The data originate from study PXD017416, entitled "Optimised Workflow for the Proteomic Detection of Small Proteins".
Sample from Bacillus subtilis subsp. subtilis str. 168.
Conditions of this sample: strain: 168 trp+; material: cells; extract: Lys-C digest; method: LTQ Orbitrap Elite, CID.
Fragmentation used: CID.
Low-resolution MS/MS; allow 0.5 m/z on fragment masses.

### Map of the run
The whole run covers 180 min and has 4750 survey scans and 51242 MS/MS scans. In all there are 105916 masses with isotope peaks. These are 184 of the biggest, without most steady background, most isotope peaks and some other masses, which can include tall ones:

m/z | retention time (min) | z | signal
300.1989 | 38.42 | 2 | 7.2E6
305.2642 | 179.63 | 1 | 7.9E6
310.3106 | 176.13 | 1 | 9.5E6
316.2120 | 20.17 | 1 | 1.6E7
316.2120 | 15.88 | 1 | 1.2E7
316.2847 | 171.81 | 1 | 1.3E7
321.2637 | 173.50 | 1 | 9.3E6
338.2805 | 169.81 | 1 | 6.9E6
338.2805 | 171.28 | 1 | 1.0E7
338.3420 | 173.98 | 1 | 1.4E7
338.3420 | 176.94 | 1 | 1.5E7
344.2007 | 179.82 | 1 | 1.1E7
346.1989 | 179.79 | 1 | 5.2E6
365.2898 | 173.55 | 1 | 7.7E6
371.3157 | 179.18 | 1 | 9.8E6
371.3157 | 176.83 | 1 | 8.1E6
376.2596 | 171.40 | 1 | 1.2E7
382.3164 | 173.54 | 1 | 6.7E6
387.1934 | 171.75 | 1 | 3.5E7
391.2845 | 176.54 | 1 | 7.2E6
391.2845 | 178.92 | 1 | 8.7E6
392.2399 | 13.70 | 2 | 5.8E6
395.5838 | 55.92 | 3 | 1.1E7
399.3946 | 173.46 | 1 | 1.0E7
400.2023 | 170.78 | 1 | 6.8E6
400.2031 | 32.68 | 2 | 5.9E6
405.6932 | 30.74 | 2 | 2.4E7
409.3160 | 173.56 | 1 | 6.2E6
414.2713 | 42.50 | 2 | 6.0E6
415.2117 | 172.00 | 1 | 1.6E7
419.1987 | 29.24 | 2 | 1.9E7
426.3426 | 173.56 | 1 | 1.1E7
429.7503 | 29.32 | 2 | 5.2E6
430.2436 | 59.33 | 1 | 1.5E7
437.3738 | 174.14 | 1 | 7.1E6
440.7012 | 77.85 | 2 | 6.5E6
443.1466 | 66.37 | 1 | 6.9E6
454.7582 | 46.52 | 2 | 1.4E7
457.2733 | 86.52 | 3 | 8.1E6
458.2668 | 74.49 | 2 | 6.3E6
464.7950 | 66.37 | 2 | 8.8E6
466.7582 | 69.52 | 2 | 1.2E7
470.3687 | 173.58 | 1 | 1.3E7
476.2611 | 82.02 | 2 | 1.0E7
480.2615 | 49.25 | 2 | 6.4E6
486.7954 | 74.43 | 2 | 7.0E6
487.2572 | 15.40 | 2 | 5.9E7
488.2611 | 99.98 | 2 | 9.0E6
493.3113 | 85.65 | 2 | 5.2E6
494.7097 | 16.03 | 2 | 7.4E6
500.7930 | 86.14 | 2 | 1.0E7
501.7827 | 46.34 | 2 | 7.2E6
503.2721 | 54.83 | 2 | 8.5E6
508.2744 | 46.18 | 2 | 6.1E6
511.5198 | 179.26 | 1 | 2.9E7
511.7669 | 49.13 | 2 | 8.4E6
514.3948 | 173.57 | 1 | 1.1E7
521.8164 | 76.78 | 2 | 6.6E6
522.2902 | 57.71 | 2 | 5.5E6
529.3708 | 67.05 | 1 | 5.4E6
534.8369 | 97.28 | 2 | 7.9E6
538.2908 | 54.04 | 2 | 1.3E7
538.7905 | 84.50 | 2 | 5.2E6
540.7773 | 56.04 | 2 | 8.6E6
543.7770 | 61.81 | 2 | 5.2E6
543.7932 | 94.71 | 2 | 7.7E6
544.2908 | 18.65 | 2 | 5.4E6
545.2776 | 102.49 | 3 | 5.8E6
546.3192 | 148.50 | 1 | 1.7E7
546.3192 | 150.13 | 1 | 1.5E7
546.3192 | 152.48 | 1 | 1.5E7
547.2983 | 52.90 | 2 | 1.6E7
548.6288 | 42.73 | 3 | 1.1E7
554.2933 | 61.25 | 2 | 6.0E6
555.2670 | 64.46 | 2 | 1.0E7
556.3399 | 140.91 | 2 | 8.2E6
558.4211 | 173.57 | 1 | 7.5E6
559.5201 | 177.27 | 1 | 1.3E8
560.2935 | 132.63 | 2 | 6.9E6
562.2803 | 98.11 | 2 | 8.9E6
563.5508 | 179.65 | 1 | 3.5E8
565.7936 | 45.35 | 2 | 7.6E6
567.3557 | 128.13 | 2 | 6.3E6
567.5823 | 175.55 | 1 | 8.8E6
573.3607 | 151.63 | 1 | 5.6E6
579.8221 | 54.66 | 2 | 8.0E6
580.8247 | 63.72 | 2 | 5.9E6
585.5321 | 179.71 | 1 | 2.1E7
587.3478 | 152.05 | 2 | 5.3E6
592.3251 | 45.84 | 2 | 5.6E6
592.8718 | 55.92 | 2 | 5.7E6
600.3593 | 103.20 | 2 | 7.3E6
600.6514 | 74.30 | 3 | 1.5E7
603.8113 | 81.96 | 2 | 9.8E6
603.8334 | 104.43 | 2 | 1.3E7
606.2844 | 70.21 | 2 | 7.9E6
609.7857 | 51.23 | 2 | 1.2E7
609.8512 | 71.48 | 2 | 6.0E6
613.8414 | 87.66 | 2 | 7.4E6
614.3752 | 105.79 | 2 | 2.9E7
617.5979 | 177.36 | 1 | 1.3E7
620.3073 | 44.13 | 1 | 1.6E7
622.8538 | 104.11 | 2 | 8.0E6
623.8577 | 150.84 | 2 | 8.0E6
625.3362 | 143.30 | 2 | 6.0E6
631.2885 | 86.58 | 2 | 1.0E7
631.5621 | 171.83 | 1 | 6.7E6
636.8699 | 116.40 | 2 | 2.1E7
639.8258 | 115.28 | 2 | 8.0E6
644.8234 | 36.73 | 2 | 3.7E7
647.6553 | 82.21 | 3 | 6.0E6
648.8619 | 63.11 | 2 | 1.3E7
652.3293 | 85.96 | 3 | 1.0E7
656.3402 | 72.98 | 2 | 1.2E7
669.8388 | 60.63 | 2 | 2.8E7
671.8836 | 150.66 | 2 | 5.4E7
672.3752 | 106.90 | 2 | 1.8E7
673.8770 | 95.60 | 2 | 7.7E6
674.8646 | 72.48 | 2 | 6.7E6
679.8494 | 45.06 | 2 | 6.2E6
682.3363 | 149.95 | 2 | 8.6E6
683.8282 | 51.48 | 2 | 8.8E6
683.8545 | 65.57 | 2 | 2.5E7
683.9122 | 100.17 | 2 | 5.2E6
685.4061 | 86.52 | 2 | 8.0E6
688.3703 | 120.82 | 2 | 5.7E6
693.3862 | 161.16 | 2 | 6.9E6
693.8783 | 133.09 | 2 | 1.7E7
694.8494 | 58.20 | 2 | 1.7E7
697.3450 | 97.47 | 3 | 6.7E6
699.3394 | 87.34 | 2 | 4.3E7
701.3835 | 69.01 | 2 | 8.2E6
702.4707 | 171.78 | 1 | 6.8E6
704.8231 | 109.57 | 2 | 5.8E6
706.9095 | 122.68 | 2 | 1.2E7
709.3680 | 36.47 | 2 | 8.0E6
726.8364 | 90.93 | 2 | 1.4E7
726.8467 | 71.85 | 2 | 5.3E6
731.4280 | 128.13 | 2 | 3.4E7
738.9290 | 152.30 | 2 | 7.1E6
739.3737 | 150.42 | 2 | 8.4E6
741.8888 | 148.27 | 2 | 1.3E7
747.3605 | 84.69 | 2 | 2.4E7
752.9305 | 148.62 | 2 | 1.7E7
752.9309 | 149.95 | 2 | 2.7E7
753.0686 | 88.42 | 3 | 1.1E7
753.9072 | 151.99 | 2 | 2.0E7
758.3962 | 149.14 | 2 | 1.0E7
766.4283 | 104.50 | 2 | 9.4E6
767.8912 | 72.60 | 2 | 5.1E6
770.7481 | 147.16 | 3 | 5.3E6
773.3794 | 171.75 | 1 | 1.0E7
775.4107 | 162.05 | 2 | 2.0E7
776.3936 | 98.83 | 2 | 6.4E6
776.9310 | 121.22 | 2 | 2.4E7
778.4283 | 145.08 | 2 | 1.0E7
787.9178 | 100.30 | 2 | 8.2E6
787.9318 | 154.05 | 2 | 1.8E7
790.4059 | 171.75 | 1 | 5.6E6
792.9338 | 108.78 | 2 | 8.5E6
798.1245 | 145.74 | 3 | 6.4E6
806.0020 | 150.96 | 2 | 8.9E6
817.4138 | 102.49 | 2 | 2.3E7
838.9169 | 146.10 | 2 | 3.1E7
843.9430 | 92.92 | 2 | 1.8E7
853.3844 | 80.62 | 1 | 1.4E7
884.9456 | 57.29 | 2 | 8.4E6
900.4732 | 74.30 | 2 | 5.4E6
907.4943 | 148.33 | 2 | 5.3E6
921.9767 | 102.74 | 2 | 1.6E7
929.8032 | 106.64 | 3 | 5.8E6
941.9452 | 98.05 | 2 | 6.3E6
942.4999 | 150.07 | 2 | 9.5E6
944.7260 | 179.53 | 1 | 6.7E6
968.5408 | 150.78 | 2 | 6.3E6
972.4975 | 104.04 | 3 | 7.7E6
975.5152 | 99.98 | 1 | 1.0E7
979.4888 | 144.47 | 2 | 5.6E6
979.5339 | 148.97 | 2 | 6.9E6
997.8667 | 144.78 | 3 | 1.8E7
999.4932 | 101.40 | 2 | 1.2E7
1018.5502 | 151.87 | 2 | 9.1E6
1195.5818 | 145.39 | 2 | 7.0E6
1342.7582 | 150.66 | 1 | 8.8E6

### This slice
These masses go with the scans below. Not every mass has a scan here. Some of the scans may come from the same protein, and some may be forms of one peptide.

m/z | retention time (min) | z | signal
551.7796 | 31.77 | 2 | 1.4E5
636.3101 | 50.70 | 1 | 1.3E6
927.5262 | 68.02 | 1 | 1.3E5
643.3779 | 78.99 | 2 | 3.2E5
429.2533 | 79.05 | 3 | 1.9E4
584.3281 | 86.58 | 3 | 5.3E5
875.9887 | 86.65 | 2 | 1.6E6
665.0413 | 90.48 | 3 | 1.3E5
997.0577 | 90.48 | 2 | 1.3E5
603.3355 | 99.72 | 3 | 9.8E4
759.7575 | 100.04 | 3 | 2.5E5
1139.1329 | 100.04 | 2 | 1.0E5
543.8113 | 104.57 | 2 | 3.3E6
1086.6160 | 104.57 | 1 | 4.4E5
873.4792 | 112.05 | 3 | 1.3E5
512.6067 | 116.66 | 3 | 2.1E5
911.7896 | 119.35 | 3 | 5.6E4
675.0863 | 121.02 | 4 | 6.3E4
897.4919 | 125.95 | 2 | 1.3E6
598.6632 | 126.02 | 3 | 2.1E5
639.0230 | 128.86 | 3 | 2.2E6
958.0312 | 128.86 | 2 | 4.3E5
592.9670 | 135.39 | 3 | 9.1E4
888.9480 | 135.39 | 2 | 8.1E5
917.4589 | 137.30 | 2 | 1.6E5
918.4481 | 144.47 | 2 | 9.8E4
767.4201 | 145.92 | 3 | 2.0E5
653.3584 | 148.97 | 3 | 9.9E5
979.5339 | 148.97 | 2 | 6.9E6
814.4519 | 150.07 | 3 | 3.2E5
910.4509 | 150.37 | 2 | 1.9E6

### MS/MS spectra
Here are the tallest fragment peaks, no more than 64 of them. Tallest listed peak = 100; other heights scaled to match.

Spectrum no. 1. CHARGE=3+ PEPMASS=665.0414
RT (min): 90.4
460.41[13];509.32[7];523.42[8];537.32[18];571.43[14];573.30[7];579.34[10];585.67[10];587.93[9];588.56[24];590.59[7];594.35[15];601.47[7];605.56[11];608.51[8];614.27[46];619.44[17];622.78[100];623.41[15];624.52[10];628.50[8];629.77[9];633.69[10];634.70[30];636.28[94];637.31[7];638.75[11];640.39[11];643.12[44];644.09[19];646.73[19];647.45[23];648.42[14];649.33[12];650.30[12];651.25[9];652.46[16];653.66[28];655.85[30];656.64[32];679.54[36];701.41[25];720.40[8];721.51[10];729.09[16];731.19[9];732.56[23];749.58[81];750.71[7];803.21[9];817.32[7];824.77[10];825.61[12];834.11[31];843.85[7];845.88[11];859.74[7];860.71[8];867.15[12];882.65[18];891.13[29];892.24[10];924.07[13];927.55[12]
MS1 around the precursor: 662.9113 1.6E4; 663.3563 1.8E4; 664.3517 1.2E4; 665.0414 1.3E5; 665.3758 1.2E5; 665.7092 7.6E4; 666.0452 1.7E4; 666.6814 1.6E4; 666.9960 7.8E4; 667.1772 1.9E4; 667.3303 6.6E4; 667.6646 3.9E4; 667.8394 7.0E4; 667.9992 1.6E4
Candidates, best first:
* VLNPIVIGNENEIQAK[+43.0058]AK | 65%
* VLNPIVIGNENEIQAKAK[+43.0058] | 15%
* anything else | 20%
Source protein: Phosphate acetyltransferase (pta, P39646), if the peptide is right
Fragment annotation (first sequence):
ion	m/z
y4	460.41
y6	701.41
y11^2+	622.78
y12^2+	679.54
y13^2+	729.09
y15^2+	834.11
y16^2+	891.13
b6	636.28
b7	749.58
b15^2+	803.21
b17^2+	924.07
b11-H2O^2+	573.30
a5	509.32
b5 or y9^2+	537.32
y10^2+ or y16^3+	594.35
b6 iso1	637.31
b7 iso1	750.71

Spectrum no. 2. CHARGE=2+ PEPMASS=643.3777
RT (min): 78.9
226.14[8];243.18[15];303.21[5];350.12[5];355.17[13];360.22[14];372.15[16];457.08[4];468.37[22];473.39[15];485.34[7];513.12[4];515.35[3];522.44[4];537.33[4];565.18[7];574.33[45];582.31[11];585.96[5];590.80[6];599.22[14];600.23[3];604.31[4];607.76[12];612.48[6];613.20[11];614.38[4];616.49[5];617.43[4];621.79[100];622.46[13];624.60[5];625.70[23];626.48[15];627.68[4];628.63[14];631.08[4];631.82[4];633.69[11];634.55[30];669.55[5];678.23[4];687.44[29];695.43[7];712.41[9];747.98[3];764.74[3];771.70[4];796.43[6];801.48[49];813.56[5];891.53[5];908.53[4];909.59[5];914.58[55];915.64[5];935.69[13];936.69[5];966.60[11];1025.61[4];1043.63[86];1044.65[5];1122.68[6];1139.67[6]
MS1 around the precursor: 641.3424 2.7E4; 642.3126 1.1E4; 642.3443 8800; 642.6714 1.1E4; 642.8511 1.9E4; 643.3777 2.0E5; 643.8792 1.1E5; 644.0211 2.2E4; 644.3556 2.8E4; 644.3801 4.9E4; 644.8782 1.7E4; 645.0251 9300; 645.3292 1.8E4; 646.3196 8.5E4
Candidates, best first:
* AK[+43.0058]ELNLTLGGVK | 85%
* [+43.0058]-AKELNLTLGGVK | 5%
Source protein: Phosphate acetyltransferase (pta, P39646)
Fragment annotation (first sequence):
ion	m/z
y3	303.21
y4	360.22
y5	473.39
y6	574.33
y7	687.44
y8	801.48
y9	914.58
y10	1043.63
y10^2+	522.44
y11^2+	607.76
b2	243.18
b3	372.15
b4	485.34
b5	599.22
b6	712.41
b7	813.56
b11	1139.67
y10-H2O	1025.61
b2-NH3	226.14
b3-NH3	355.17
b4-NH3	468.37
b5-NH3	582.31
b6-NH3	695.43
b7-NH3	796.43
b8-H2O	908.53
b8-NH3	909.59
b9-NH3	966.60
b11-NH3	1122.68
parent-H2O^2+	634.55
b5 iso1	600.23
y9 iso1	915.64
y10 iso1	1044.65

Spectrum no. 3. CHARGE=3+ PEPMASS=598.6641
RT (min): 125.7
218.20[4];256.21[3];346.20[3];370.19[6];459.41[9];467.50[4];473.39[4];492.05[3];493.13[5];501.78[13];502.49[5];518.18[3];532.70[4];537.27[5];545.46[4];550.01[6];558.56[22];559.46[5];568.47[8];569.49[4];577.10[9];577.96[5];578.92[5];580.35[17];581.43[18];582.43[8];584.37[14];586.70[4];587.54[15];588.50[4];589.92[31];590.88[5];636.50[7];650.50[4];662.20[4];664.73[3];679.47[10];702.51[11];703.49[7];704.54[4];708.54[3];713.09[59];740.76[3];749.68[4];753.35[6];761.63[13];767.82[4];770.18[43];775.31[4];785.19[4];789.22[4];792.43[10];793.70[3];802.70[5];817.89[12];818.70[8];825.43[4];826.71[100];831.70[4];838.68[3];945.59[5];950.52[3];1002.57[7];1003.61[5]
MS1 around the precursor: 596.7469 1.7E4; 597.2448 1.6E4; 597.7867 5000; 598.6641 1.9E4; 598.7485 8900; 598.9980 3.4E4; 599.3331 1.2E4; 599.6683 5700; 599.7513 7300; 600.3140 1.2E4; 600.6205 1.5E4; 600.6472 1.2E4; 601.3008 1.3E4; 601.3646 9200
Candidates, best first:
* [+43.0058]-VLNPIVIGNENEIQAK | 85%
* anything else | 15%
Source protein: Phosphate acetyltransferase (pta, P39646)
Fragment annotation:
ion	m/z
y2	218.20
y3	346.20
y4	459.41
y6	702.51
y9	1002.57
y9^2+	501.78
y10^2+	558.56
y13^2+	713.09
y14^2+	770.18
y15^2+	826.71
b2	256.21
b3	370.19
b5	580.35
b6	679.47
b7	792.43
y9 iso1	1003.61

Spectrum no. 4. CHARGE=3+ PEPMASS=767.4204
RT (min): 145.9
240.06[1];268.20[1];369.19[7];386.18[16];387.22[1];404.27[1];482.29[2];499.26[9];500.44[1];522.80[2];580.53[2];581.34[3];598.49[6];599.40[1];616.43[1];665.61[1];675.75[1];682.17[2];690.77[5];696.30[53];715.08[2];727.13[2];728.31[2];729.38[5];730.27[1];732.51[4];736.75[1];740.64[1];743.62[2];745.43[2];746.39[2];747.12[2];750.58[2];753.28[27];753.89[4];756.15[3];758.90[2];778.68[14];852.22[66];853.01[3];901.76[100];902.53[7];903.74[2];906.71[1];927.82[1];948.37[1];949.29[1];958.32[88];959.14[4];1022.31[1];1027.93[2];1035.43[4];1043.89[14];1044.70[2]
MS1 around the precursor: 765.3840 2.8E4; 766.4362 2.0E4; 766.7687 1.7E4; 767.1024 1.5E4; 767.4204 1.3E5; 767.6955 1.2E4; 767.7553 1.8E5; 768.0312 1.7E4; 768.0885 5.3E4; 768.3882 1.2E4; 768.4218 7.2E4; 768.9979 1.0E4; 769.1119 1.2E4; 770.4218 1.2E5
Candidates, best first:
* [+43.0058]-DVKIVFPEGLDERILEAVSK | 60%
* DVK[+43.0058]IVFPEGLDERILEAVSK | 30%
* anything else | 10%
Source protein: Phosphate acetyltransferase (pta, P39646)
Fragment annotation (first sequence):
ion	m/z
y14^2+	778.68
y15^2+	852.22
y16^2+	901.76
y17^2+	958.32
b3	386.18
b4	499.26
b5	598.49
b6	745.43
b3-NH3	369.19
b4-NH3	482.29
b5-NH3	581.34
b6-NH3	728.31
b3 iso1	387.22
b4 iso1	500.44
b5 iso1	599.40

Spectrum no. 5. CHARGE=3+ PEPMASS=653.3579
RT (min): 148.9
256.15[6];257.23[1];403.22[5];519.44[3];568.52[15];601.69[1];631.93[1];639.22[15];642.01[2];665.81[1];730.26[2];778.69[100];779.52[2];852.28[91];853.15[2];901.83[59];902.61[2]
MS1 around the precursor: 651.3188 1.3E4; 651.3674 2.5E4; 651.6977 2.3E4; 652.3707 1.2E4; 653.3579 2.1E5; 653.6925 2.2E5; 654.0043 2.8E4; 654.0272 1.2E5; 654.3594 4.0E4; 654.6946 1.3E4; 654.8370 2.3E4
Candidates, best first:
* [+43.0058]-IVFPEGLDERILEAVSK | 35%
* anything else | 65%
Source protein: Phosphate acetyltransferase (pta, P39646), if the peptide is right
Fragment annotation:
ion	m/z
y13^2+	730.26
y14^2+	778.69
y14^3+	519.44
y15^2+	852.28
y15^3+	568.52
y16^2+	901.83
b2	256.15
b3	403.22

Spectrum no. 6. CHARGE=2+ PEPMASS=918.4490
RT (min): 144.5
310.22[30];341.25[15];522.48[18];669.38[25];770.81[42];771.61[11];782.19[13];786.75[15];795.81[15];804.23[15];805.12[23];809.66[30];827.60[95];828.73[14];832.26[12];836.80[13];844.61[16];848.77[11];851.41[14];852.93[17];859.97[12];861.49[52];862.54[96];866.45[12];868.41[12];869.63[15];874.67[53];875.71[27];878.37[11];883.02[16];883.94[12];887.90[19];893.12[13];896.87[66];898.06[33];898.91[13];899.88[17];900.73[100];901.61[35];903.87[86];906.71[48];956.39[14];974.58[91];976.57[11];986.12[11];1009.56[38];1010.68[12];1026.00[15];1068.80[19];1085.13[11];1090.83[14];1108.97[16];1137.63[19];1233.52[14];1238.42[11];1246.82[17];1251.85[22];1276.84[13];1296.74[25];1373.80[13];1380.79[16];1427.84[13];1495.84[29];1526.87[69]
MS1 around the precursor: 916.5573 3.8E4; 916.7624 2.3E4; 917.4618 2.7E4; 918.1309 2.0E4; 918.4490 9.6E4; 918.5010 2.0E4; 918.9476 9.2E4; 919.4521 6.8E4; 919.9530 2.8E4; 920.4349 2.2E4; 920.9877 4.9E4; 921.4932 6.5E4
Candidates, best first:
* [+43.0058]-ALLDENYFGTM[+15.9949]LVYK | 85%
* anything else | 15%
Source protein: Phosphate acetyltransferase (pta, P39646)
Fragment annotation:
ion	m/z
y2	310.22
y4	522.48
y5	669.38
y6	770.81
y7	827.60
y8	974.58
y9	1137.63
y10	1251.85
y11	1380.79
y12	1495.84
y13^2+	805.12
y14^2+	861.49
b3	341.25
b7	862.54
b8	1009.56
b12	1427.84
b13	1526.87
y7-H2O	809.66
b7-H2O	844.61
b11-H2O	1296.74
y6 iso1	771.61
y7 iso1	828.73
b8 iso1	1010.68

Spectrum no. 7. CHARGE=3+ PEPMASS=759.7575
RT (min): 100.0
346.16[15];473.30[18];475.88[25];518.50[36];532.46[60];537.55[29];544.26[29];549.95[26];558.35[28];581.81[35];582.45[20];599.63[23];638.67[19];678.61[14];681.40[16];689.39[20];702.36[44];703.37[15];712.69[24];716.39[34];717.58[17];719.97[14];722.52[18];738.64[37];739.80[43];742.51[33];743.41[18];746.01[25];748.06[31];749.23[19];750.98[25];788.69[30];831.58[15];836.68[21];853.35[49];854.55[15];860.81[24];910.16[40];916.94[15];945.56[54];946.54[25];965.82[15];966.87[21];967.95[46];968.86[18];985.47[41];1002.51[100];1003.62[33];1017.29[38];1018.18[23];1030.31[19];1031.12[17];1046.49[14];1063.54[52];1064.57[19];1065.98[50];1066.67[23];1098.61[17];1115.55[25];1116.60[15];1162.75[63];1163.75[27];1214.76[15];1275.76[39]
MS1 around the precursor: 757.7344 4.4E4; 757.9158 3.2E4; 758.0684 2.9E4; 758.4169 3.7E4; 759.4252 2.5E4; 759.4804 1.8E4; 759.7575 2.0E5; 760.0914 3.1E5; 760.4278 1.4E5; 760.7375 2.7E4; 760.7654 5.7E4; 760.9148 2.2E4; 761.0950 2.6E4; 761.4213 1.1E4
Relative to scan 3, this peptide measures about 483.28 Da heavier. Recurring here: scan 3's y3, y6, y9 and y10^2+. Moved by the same mass: that scan's b3 to 853.35 (b8 here), b5 to 1063.54 (b10 here), b6 to 1162.75 (b11 here), b7 to 1275.76 (b12 here).
Candidates, best first:
* [+43.0058]-LAGNKVLNPIVIGNENEIQAK | 50%
* LAGNK[+43.0058]VLNPIVIGNENEIQAK | 35%
* anything else | 15%
Source protein: Phosphate acetyltransferase (pta, P39646)
Fragment annotation (first sequence):
ion	m/z
y3	346.16
y6	702.36
y7	831.58
y8	945.56
y8^2+	473.30
y9	1002.51
y10	1115.55
y10^2+	558.35
y11	1214.76
b8	853.35
b9^2+	475.88
b10	1063.54
b10^2+	532.46
b11	1162.75
b11^2+	581.81
b12	1275.76
b12^2+	638.67
b15^2+	788.69
b17^2+	910.16
b18^2+	966.87
b20^2+	1065.98
y6 iso1	703.37
b8 iso1	854.55
y8 iso1	946.54
y9 iso1	1003.62
b10 iso1	1064.57
y10 iso1	1116.60
b11 iso1	1163.75

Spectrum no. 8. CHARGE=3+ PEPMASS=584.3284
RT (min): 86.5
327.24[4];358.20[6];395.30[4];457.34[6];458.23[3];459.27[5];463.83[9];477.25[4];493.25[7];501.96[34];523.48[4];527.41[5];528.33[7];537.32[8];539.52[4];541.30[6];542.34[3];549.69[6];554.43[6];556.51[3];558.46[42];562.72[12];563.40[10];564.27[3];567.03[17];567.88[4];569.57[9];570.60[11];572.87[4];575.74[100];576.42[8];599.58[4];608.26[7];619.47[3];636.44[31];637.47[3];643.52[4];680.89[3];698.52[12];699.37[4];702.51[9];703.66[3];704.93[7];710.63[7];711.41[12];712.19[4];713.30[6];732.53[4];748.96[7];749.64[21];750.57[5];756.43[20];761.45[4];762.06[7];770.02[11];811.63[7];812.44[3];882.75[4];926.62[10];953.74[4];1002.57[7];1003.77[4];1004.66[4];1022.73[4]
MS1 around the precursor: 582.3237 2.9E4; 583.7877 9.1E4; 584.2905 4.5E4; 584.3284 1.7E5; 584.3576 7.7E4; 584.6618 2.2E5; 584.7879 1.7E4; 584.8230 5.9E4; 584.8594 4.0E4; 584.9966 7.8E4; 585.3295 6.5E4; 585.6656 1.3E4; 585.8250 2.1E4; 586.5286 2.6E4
Relative to scan 3, the neutral mass is about 43.01 Da lighter. Recurring here: scan 3's y4, y6, y9, y9^2+, y10^2+ and y14^2+. Shifted by that mass: that scan's b3 to 327.24, b5 to 537.32, b6 to 636.44, b7 to 749.64.
Candidates, best first:
* VLNPIVIGNENEIQAK | 90%
Source protein: Phosphate acetyltransferase (pta, P39646)
Fragment annotation:
ion	m/z
y4	459.27
y6	702.51
y9	1002.57
y9^2+	501.96
y10^2+	558.46
y14^2+	770.02
b3	327.24
b5	537.32
b6	636.44
b7	749.64
b6-NH3	619.47
b7-NH3	732.53
b6 iso1	637.47
b7 iso1	750.57
y9 iso1	1003.77

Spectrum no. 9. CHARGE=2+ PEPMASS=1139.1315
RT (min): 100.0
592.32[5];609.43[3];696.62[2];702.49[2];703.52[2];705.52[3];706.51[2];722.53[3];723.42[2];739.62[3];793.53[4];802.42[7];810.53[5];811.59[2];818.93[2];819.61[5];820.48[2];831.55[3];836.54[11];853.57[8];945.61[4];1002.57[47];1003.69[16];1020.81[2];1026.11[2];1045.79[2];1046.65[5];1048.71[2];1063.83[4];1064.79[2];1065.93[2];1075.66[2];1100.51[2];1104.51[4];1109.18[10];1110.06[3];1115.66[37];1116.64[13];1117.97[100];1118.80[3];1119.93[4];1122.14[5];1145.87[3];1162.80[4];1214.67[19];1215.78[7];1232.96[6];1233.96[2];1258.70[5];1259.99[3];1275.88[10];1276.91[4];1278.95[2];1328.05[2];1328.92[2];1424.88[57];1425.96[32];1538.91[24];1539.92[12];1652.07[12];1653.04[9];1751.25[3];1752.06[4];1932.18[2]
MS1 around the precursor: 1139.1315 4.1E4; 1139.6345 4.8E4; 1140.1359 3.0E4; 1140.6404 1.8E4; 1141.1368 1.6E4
Candidates, best first:
* LAGNK[+43.0058]VLNPIVIGNENEIQAK | 35%
* [+43.0058]-LAGNKVLNPIVIGNENEIQAK | 35%
* anything else | 30%
Source protein: Phosphate acetyltransferase (pta, P39646), if the peptide is right
Fragment annotation (first sequence):
ion	m/z
y6	702.49
y7	831.55
y8	945.61
y9	1002.57
y10	1115.66
y11	1214.67
y13	1424.88
y14	1538.91
y15	1652.07
b7	739.62
b8	853.57
b10	1063.83
b11	1162.80
b12	1275.88
b18	1932.18
b6-NH3	609.43
b7-NH3	722.53
b8-NH3	836.54
b10-H2O	1045.79
b10-NH3	1046.65
b11-NH3	1145.87
y9 iso1	1003.69
b10 iso1	1064.79
y10 iso1	1116.64
y11 iso1	1215.78
b12 iso1	1276.91
y13 iso1	1425.96
y14 iso1	1539.92
y15 iso1	1653.04

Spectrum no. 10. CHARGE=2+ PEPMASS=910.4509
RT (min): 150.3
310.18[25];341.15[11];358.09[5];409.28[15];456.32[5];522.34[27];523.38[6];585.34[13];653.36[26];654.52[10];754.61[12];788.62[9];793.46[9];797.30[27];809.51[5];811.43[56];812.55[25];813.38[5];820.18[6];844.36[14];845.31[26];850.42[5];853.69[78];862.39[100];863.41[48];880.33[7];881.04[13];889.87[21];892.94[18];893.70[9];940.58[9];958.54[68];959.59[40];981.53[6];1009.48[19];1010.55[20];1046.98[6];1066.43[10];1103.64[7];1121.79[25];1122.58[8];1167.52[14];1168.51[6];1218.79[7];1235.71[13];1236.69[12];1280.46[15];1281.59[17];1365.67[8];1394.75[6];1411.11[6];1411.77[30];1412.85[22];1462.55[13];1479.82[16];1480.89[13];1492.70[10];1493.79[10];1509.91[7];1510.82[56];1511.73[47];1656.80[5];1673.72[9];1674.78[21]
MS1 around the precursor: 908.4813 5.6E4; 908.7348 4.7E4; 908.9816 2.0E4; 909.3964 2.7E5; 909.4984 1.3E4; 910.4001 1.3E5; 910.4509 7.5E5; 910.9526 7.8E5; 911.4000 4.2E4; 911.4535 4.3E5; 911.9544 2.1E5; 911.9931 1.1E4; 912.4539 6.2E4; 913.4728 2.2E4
Compared with scan 6, this peptide measures about 16.00 Da lighter. Recurring here: that scan's b3, b7, b8, y2 and y4. Shifted by that mass: scan 6's b12 to 1411.77, b13 to 1510.82, y5 to 653.36, y6 to 754.61, y7 to 811.43.
Candidates, best first:
* [+43.0058]-ALLDENYFGTMLVYK | 85%
* anything else | 15%
Source protein: Phosphate acetyltransferase (pta, P39646)
Fragment annotation:
ion	m/z
y2	310.18
y3	409.28
y4	522.34
y5	653.36
y6	754.61
y7	811.43
y8	958.54
y10	1235.71
y12	1479.82
y14^2+	853.69
b3	341.15
b4	456.32
b5	585.34
b7	862.39
b8	1009.48
b9	1066.43
b10	1167.52
b12	1411.77
b13	1510.82
b14	1673.72
y7-H2O	793.46
y8-H2O	940.58
y9-H2O	1103.64
b7-H2O	844.36
b7-NH3	845.31
b11-NH3	1281.59
b12-NH3	1394.75
b13-H2O	1492.70
b14-NH3	1656.80
a8	981.53
y4 iso1	523.38
y5 iso1	654.52
y7 iso1	812.55
b7 iso1	863.41
y8 iso1	959.59
b10 iso1	1168.51
y10 iso1	1236.69
b12 iso1	1412.85
y12 iso1	1480.89
b13-H2O iso1	1493.79
b13 iso1	1511.73

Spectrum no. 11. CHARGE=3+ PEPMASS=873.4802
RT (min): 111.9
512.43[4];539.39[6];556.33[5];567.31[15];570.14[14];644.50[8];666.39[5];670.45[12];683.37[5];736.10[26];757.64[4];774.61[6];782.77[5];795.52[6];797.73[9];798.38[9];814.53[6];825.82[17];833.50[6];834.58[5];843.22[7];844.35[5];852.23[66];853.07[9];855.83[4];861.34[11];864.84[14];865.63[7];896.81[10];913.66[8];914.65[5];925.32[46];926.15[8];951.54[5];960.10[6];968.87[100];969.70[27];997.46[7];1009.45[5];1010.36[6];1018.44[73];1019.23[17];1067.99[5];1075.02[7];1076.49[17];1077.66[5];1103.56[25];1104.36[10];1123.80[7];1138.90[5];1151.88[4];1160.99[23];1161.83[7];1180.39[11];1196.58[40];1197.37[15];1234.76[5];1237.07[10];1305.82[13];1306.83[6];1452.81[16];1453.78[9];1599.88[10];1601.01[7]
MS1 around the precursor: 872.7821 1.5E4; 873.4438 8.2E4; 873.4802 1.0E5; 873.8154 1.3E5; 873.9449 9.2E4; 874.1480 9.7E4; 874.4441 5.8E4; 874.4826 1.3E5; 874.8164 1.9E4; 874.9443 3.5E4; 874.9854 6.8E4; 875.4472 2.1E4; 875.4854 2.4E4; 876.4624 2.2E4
Candidates, best first:
* [+57.0215]-GLADGLVSGAAHSTADTVRPALQIIK | 35%
* anything else | 65%
Source protein: Phosphate acetyltransferase (pta, P39646), if the peptide is right
Fragment annotation:
ion	m/z
y10	1138.90
y10^2+	570.14
y15^2+	825.82
y16^2+	861.34
y17^2+	896.81
y18^2+	925.32
y19^2+	968.87
y20^2+	1018.44
y22^2+	1103.56
y22^3+	736.10
y23^2+	1160.99
y24^2+	1196.58
b23^2+	1123.80
b24^2+	1180.39
b25^2+	1237.07
y16-H2O^2+	852.23
b11-H2O	951.54
a6	556.33

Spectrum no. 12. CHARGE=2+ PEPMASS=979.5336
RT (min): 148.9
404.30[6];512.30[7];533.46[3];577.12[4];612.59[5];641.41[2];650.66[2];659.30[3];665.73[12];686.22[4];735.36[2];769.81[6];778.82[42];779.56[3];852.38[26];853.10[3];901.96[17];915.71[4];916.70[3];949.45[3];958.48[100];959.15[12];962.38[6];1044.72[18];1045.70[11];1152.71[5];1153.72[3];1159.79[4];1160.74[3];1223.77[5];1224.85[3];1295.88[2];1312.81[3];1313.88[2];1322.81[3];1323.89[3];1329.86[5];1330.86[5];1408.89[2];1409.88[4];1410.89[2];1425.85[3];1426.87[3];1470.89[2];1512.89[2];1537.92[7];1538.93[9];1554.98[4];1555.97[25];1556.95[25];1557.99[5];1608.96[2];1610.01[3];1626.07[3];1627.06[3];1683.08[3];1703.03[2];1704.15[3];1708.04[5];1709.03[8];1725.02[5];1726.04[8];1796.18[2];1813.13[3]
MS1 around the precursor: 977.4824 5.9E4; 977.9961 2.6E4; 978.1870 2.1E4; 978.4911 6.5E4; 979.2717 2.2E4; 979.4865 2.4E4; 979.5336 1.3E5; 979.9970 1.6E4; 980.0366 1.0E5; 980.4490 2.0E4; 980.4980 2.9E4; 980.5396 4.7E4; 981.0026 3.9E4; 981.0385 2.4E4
Candidates, best first:
* [+43.0058]-IVFPEGLDERILEAVSK | 90%
Source protein: Phosphate acetyltransferase (pta, P39646)
Fragment annotation:
ion	m/z
y4	404.30
y5	533.46
y8	915.71
y9	1044.72
y10	1159.79
y12	1329.86
y12^2+	665.73
y14	1555.97
y14^2+	778.82
y15	1703.03
y15^2+	852.38
y16^2+	901.96
b12	1425.85
b13	1554.98
b14	1626.07
b15	1725.02
y14-NH3	1538.93
b11-NH3	1295.88
b12-NH3	1408.89
b14-NH3	1608.96
b15-NH3	1708.04
y9 iso1	1045.70
y10 iso1	1160.74
y12 iso1	1330.86
b12 iso1	1426.87
y14 iso1	1556.95
b14 iso1	1627.06
y15 iso1	1704.15

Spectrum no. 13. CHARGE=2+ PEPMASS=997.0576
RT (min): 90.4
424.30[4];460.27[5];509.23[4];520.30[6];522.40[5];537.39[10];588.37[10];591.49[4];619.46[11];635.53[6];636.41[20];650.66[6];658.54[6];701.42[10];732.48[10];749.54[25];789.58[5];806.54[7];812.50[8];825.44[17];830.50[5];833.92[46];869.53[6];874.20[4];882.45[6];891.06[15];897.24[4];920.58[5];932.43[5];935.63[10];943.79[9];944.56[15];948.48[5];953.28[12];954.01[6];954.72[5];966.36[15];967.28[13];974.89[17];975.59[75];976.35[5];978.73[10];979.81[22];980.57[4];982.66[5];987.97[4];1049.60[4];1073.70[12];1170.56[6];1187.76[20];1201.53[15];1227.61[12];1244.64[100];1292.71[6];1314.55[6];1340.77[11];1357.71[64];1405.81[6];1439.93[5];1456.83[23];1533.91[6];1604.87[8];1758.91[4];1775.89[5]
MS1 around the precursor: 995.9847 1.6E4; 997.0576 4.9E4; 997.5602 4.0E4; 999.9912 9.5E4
Against scan 8, this peptide measures about 242.14 Da heavier. The peaks in common include scan 8's b5, b6 and b7. Moved by the same mass, divided by the ion's charge: that scan's y4 to 701.42 (y6 here), y6 to 944.56 (y8 here), y9 to 1244.64 (y11 here), y14^2+ to 891.06 (y16^2+ here).
Candidates, best first:
* VLNPIVIGNENEIQAK[+43.0058]AK | 90%
Source protein: Phosphate acetyltransferase (pta, P39646)
Fragment annotation:
ion	m/z
y4	460.27
y5	588.37
y6	701.42
y7	830.50
y8	944.56
y9	1073.70
y10	1187.76
y11	1244.64
y12	1357.71
y13	1456.83
y15^2+	833.92
y16^2+	891.06
b4	424.30
b5	537.39
b6	636.41
b7	749.54
b8	806.54
b9	920.58
b10	1049.60
b12	1292.71
b13	1405.81
b14	1533.91
b15	1604.87
b16	1775.89
y7-H2O	812.50
y10-NH3	1170.56
y11-NH3	1227.61
y12-NH3	1340.77
y13-NH3	1439.93
b5-NH3	520.30
b6-NH3	619.46
b7-NH3	732.48
b8-NH3	789.58
b16-NH3	1758.91

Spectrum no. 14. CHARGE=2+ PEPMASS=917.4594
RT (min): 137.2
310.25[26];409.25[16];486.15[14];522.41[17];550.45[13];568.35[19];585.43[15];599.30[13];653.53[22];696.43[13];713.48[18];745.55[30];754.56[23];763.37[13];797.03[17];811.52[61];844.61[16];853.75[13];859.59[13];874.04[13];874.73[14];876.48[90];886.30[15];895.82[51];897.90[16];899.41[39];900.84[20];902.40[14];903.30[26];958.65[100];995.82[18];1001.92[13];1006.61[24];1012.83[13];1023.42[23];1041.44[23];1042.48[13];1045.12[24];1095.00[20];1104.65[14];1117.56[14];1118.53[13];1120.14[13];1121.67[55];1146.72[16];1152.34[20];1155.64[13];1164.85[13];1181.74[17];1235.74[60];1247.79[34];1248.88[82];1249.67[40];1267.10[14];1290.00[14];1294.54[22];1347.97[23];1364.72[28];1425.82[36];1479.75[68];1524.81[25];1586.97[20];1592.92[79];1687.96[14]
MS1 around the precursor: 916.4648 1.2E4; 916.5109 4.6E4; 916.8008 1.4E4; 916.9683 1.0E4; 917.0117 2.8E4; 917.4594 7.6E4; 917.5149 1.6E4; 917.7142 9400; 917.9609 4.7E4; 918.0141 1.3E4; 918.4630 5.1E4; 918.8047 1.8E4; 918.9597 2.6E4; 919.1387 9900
Against scan 10, the neutral mass is about 14.02 Da heavier. The peaks in common include scan 10's y4, y5, y6, y7, y8, y10, y12 and y14^2+. Moved by the same mass: scan 10's b5 to 599.30, b7 to 876.48, b8 to 1023.42, b10 to 1181.74, b12 to 1425.82.
Candidates, best first:
* [+57.0215]-ALLDENYFGTMLVYK | 60%
* anything else | 40%
Source protein: Phosphate acetyltransferase (pta, P39646), if the peptide is right
Fragment annotation:
ion	m/z
y2	310.25
y3	409.25
y4	522.41
y5	653.53
y6	754.56
y7	811.52
y8	958.65
y9	1121.67
y10	1235.74
y11	1364.72
y12	1479.75
y13	1592.92
y13^2+	797.03
y14^2+	853.75
b5	599.30
b6	713.48
b7	876.48
b8	1023.42
b10	1181.74
b12	1425.82
b13	1524.81
y9-NH3	1104.65
b6-NH3	696.43
b8-NH3	1006.61
b14 or y14-H2O	1687.96

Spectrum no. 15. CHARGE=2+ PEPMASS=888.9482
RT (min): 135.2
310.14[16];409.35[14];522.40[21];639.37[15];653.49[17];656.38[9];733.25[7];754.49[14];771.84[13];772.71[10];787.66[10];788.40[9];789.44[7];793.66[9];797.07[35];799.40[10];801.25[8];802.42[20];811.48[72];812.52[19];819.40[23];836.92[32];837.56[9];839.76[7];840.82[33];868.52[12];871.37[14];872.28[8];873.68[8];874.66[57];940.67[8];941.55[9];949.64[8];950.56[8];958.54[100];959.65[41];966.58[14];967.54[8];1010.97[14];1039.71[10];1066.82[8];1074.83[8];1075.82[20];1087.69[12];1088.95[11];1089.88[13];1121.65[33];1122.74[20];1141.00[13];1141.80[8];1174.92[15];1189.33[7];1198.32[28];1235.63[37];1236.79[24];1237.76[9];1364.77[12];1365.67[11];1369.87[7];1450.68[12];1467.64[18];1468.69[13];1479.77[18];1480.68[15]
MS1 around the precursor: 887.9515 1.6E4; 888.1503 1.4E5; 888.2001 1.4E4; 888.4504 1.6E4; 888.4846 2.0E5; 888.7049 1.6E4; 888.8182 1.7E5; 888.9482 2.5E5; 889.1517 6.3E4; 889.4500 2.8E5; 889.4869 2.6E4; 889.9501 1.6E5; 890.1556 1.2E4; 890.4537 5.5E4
Relative to scan 10, this peptide measures about 43.01 Da lighter. Shared peaks include scan 10's y3, y4, y5, y6, y7, y8, y10 and y12. Shifted by that mass: scan 10's b7 to 819.40, b8 to 966.58, b13 to 1467.64.
Candidates, best first:
* ALLDENYFGTMLVYK | 99%
Source protein: Phosphate acetyltransferase (pta, P39646)
Fragment annotation:
ion	m/z
y2	310.14
y3	409.35
y4	522.40
y5	653.49
y6	754.49
y7	811.48
y8	958.54
y9	1121.65
y10	1235.63
y11	1364.77
y12	1479.77
y13^2+	797.07
b6	656.38
b7	819.40
b8	966.58
b13	1467.64
y8-H2O	940.67
y8-NH3	941.55
b6-NH3	639.37
b7-NH3	802.42
b13-NH3	1450.68
y7 iso1	812.52
y8 iso1	959.65
b8 iso1	967.54
y9 iso1	1122.74
y10 iso1	1236.79
y11 iso1	1365.67
b13 iso1	1468.69
y12 iso1	1480.68

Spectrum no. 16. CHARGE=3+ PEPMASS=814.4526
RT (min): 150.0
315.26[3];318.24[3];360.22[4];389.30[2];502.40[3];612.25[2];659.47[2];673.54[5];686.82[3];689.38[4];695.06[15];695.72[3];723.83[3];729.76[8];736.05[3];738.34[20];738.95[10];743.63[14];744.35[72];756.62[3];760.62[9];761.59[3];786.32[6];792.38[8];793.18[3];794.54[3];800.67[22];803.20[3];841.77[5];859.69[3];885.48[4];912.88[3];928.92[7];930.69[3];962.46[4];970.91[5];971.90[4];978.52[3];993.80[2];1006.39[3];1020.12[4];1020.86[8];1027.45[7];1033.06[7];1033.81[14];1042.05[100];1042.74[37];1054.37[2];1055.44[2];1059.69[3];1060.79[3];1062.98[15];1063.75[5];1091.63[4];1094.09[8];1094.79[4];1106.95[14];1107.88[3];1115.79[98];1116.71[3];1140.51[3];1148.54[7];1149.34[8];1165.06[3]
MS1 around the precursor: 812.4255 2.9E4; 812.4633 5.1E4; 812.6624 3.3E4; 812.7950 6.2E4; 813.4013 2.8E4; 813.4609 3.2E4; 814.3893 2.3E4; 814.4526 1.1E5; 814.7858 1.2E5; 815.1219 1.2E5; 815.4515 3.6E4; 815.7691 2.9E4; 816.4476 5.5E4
Candidates, best first:
* IVFPEGLDERILEAVSK[+43.0058]LAGNK | 90%
Source protein: Phosphate acetyltransferase (pta, P39646)
Fragment annotation:
ion	m/z
y3	318.24
y4	389.30
y5	502.40
y6	673.54
y7	760.62
y10	1059.69
y19^2+	1042.05
y19^3+	695.06
b3	360.22
b14^2+	792.38
b19^2+	1062.98
b7-H2O	738.34
y7 iso1	761.59
y10 iso1	1060.79

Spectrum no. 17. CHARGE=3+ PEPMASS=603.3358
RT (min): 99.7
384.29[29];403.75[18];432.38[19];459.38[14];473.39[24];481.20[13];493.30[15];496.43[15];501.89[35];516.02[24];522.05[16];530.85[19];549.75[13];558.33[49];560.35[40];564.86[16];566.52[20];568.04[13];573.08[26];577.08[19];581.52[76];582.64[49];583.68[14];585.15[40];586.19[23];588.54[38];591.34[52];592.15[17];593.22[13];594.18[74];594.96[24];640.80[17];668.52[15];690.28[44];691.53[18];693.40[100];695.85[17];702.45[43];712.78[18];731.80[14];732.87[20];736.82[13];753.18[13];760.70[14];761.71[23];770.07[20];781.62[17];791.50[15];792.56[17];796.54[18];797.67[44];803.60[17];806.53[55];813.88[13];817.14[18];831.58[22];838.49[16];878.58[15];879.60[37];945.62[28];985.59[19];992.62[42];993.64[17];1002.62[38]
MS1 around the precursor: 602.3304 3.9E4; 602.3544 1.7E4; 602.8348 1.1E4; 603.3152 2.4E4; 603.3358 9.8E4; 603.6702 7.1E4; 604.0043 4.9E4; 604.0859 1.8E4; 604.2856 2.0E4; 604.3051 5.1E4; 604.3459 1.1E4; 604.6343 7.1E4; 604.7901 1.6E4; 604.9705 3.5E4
Compared with scan 8, this peptide measures about 57.02 Da heavier. The peaks in common include scan 8's y4, y6, y9, y9^2+, y10^2+ and y14^2+. Shifted by that mass: that scan's b3 to 384.29, b6 to 693.40, b7 to 806.53.
Candidates, best first:
* [+57.0215]-VLNPIVIGNENEIQAK | 70%
* anything else | 30%
Source protein: Phosphate acetyltransferase (pta, P39646), if the peptide is right
Fragment annotation:
ion	m/z
y4	459.38
y5	588.54
y6	702.45
y8	945.62
y8^2+	473.39
y9	1002.62
y9^2+	501.89
y10^2+	558.33
y14^2+	770.07
b3	384.29
b4	481.20
b6	693.40
b7	806.53
b8^2+	432.38
y7 or b15^2+	831.58

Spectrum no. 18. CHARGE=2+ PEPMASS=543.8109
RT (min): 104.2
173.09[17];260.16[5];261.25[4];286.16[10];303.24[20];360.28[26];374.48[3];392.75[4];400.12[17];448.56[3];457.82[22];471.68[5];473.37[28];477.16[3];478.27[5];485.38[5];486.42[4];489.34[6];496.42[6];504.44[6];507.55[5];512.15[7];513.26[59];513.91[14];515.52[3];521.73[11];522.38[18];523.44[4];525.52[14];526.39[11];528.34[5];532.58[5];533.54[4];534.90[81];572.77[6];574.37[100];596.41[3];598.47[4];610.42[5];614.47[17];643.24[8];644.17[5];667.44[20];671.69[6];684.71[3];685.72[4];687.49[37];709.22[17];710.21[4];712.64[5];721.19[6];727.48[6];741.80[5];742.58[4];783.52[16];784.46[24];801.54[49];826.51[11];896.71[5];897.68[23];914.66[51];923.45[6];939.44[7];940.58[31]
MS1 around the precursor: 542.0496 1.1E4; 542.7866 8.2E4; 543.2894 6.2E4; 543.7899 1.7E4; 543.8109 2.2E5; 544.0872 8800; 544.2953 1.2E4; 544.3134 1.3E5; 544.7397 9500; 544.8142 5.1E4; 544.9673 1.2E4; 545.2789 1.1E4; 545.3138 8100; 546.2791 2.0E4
Compared with scan 2, the neutral mass is about 199.13 Da lighter. Shared peaks include scan 2's y3, y4, y5, y6, y7, y8 and y9. Moved by the same mass: scan 2's b3 to 173.09 (b1 here), b4 to 286.16 (b2 here), b5 to 400.12 (b3 here), b6 to 513.26 (b4 here), b7 to 614.47 (b5 here).
Candidates, best first:
* [+43.0058]-ELNLTLGGVK | 90%
Source protein: Phosphate acetyltransferase (pta, P39646)
Fragment annotation:
ion	m/z
y3	303.24
y4	360.28
y5	473.37
y6	574.37
y7	687.49
y8	801.54
y9	914.66
y9^2+	457.82
b1	173.09
b2	286.16
b3	400.12
b4	513.26
b5	614.47
b6	727.48
b7	784.46
b9	940.58
y8-H2O	783.52
y9-NH3	897.68
b4-NH3	496.42
b5-H2O	596.41
b9-NH3	923.45
a4	485.38
parent-H2O^2+	534.90

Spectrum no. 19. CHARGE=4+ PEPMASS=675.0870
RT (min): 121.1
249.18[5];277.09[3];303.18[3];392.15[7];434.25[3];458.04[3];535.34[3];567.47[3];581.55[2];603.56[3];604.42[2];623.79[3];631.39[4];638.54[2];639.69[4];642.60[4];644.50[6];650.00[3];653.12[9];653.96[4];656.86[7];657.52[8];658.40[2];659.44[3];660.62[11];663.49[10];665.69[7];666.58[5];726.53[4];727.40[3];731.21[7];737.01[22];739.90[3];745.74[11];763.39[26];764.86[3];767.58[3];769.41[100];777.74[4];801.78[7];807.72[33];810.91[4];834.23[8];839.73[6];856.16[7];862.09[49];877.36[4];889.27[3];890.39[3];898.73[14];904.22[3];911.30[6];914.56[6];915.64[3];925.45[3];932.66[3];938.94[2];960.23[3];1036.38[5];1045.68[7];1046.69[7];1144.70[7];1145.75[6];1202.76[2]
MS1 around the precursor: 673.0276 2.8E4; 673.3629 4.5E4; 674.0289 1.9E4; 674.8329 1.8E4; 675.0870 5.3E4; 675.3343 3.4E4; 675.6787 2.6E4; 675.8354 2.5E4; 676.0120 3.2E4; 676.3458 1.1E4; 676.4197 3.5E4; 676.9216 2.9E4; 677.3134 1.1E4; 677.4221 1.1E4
Candidates, best first:
* IYDPHTYEGMEDLVQAFVERRK at M+1 | 98%
Source protein: Phosphate acetyltransferase (pta, P39646)
Fragment annotation:
ion	m/z
y2	303.18
y6	834.23
y12^2+	745.74
y13^2+	810.91
y16^3+	657.52
y19^3+	769.41
y20^3+	807.72
y21^3+	862.09
b2	277.09
b3	392.15
b12^2+	726.53
a2	249.18
y18^3+ or y12-NH3^2+	737.01
y19-H2O^3+ or y19-NH3^3+	763.39

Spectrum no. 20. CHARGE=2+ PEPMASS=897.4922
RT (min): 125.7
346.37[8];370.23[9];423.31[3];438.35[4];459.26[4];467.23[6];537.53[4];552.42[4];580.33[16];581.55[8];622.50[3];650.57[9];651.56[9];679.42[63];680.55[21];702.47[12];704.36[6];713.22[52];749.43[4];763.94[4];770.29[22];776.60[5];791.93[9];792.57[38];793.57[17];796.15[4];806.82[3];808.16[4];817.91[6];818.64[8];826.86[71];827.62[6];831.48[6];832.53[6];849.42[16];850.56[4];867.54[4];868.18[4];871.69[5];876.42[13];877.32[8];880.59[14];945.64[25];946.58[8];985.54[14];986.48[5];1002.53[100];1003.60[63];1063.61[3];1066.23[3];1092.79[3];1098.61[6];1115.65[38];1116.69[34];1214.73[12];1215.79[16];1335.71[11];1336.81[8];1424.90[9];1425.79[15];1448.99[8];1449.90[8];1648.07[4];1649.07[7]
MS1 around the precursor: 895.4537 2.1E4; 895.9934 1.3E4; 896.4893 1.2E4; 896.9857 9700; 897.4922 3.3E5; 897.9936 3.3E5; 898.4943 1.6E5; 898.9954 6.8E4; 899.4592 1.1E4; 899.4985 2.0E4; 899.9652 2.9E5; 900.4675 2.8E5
Same neutral mass as scan 3, in a different charge state and at about the same time. Recurring here: scan 3's b7, y3, y4, y6, y9, y13^2+, y14^2+ and y15^2+.
Candidates, best first:
* [+43.0058]-VLNPIVIGNENEIQAK | 90%
Source protein: Phosphate acetyltransferase (pta, P39646)
Fragment annotation:
ion	m/z
y3	346.37
y4	459.26
y6	702.47
y7	831.48
y9	1002.53
y10	1115.65
y11	1214.73
y13	1424.90
y13^2+	713.22
y14^2+	770.29
y15^2+	826.86
b3	370.23
b4	467.23
b5	580.33
b6	679.42
b7	792.57
b10	1092.79
b12	1335.71
b13	1448.99
b15	1648.07
y9-NH3	985.54
y10-NH3	1098.61
b8-NH3	832.53
a5	552.42
a6	651.56
b9-H2O or y8	945.64
b6 iso1	680.55
b7 iso1	793.57
y9-NH3 iso1	986.48
y9 iso1	1003.60
y10 iso1	1116.69
b12 iso1	1336.81
b13 iso1	1449.90

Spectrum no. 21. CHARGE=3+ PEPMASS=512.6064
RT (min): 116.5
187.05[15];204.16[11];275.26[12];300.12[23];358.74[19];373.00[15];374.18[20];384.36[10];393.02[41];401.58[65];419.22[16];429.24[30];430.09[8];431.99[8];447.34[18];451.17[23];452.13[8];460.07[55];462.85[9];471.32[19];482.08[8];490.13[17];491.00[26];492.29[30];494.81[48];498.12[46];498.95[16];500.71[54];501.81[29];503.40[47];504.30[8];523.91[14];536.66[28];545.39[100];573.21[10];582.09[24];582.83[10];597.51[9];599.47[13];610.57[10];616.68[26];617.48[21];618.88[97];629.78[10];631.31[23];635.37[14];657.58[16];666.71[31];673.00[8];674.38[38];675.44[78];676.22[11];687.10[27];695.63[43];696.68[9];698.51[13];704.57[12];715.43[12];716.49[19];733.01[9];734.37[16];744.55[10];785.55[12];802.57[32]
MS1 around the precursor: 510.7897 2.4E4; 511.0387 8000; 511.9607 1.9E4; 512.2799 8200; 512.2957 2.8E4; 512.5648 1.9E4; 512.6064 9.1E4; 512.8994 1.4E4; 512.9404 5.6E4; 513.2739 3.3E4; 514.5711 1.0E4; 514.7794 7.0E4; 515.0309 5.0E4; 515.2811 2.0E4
Candidates, best first:
* ADLFSTVQEK[+43.0058]VAGK | 80%
* anything else | 20%
Source protein: Phosphate acetyltransferase (pta, P39646), if the peptide is right
Fragment annotation:
ion	m/z
y2	204.16
y3	275.26
y4	374.18
y5	545.39
y6	674.38
y7	802.57
y7^2+	401.58
y11^2+	618.88
y12^2+	675.44
y13^2+	733.01
b2	187.05
b3	300.12
b4	447.34
b6	635.37
b7	734.37
b8^2+	431.99
b10^2+	582.09
b11^2+	631.31
b13^2+	695.63
b4-H2O	429.24
b4-H2O iso1	430.09

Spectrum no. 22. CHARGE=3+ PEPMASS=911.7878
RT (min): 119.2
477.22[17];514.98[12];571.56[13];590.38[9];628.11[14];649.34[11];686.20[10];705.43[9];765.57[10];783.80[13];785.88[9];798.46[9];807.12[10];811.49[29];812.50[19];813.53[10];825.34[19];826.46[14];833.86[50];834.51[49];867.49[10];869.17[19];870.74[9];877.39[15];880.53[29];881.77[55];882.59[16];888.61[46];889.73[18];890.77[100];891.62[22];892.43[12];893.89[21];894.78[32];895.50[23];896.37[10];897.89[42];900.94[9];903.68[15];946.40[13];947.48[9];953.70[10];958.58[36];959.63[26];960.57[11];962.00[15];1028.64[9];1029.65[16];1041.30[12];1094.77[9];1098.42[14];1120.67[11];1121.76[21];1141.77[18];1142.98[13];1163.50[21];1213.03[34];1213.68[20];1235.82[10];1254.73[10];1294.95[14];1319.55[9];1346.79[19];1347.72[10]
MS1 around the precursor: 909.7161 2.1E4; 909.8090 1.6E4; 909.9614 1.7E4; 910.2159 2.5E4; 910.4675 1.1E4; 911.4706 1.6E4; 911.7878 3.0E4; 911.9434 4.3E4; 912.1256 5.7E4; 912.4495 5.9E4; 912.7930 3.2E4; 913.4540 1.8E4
Candidates, best first: no peptide assigned

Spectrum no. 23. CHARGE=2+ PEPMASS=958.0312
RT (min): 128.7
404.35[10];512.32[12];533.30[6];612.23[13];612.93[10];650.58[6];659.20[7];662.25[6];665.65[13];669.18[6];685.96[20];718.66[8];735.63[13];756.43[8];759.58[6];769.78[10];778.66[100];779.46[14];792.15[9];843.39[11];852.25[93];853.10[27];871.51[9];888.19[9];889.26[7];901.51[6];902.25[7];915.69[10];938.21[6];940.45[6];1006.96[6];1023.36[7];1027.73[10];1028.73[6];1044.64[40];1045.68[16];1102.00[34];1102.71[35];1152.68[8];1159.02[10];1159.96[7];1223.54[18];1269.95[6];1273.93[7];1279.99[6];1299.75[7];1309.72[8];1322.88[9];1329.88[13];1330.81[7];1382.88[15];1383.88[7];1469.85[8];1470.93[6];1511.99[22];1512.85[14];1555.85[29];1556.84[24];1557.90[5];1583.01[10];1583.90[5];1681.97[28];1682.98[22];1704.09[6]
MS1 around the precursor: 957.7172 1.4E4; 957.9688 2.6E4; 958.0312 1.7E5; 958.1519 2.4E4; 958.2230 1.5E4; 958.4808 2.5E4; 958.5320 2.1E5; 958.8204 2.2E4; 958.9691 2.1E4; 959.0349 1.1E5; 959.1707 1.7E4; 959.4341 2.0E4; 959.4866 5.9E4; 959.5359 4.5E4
Against scan 12, this peptide measures about 43.00 Da lighter. Shared peaks include scan 12's y8, y9, y12, y12^2+, y14, y14^2+, y15^2+ and y16^2+. Moved by the same mass: that scan's b12 to 1382.88, b13 to 1511.99, b14 to 1583.01, b15 to 1681.97.
Candidates, best first:
* IVFPEGLDERILEAVSK | 99%
Source protein: Phosphate acetyltransferase (pta, P39646)
Fragment annotation:
ion	m/z
y4	404.35
y5	533.30
y7	759.58
y8	915.69
y9	1044.64
y12	1329.88
y12^2+	665.65
y14	1555.85
y14^2+	778.66
y15^2+	852.25
y16^2+	901.51
b7	756.43
b8	871.51
b11	1269.95
b12	1382.88
b13	1511.99
b14	1583.01
b14^2+	792.15
b15	1681.97
y9-NH3	1027.73
y9-NH3 iso1	1028.73
y9 iso1	1045.68
y12 iso1	1330.81
b12 iso1	1383.88
b13 iso1	1512.85
y14 iso1	1556.84
b14 iso1	1583.90
b15 iso1	1682.98

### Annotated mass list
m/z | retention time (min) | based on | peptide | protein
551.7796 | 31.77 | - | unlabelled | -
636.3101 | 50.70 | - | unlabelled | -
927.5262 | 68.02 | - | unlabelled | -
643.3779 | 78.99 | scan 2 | AK[+43.0058]ELNLTLGGVK (site uncertain) | pta
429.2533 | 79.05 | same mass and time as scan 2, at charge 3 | AK[+43.0058]ELNLTLGGVK (site uncertain) | pta
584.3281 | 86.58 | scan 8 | VLNPIVIGNENEIQAK | pta
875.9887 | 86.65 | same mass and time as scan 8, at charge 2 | VLNPIVIGNENEIQAK | pta
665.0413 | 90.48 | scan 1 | VLNPIVIGNENEIQAK[+43.0058]AK (uncertain) | pta, if the peptide is right
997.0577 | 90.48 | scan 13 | VLNPIVIGNENEIQAK[+43.0058]AK | pta
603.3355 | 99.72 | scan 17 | [+57.0215]-VLNPIVIGNENEIQAK (uncertain) | pta, if the peptide is right
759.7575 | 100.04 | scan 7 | [+43.0058]-LAGNKVLNPIVIGNENEIQAK (site uncertain) | pta
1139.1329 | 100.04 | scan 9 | LAGNK[+43.0058]VLNPIVIGNENEIQAK (only a guess) | pta, if the peptide is right
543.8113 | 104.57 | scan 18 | [+43.0058]-ELNLTLGGVK | pta
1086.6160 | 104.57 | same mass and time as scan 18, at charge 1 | [+43.0058]-ELNLTLGGVK | pta
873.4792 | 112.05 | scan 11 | [+57.0215]-GLADGLVSGAAHSTADTVRPALQIIK (only a guess) | pta, if the peptide is right
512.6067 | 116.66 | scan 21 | ADLFSTVQEK[+43.0058]VAGK (uncertain) | pta, if the peptide is right
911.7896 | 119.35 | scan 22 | unlabelled | -
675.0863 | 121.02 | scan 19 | IYDPHTYEGMEDLVQAFVERRK at M+1 | pta
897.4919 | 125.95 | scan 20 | [+43.0058]-VLNPIVIGNENEIQAK | pta
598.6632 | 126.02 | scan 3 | [+43.0058]-VLNPIVIGNENEIQAK | pta
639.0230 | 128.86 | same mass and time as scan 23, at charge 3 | IVFPEGLDERILEAVSK | pta
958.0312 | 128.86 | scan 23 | IVFPEGLDERILEAVSK | pta
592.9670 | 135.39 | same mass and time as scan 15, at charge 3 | ALLDENYFGTMLVYK | pta
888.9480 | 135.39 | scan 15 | ALLDENYFGTMLVYK | pta
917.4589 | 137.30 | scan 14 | [+57.0215]-ALLDENYFGTMLVYK (uncertain) | pta, if the peptide is right
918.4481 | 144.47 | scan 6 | [+43.0058]-ALLDENYFGTM[+15.9949]LVYK | pta
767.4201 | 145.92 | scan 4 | [+43.0058]-DVKIVFPEGLDERILEAVSK (site uncertain) | pta
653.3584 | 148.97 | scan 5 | [+43.0058]-IVFPEGLDERILEAVSK (only a guess) | pta, if the peptide is right
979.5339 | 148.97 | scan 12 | [+43.0058]-IVFPEGLDERILEAVSK | pta
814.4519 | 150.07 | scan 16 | IVFPEGLDERILEAVSK[+43.0058]LAGNK | pta
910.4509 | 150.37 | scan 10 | [+43.0058]-ALLDENYFGTMLVYK | pta

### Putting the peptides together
- Scans 2, 3, 4, 6, 7, 8, 10, 12, 13, 15, 16, 18, 19, 20 and 23: 10 peptides of Phosphate acetyltransferase (pta, P39646). These scans cover residues 16-90 and 101-115 of its 323 residues. Scans 1, 5, 9, 11, 14, 17 and 21 may belong here too.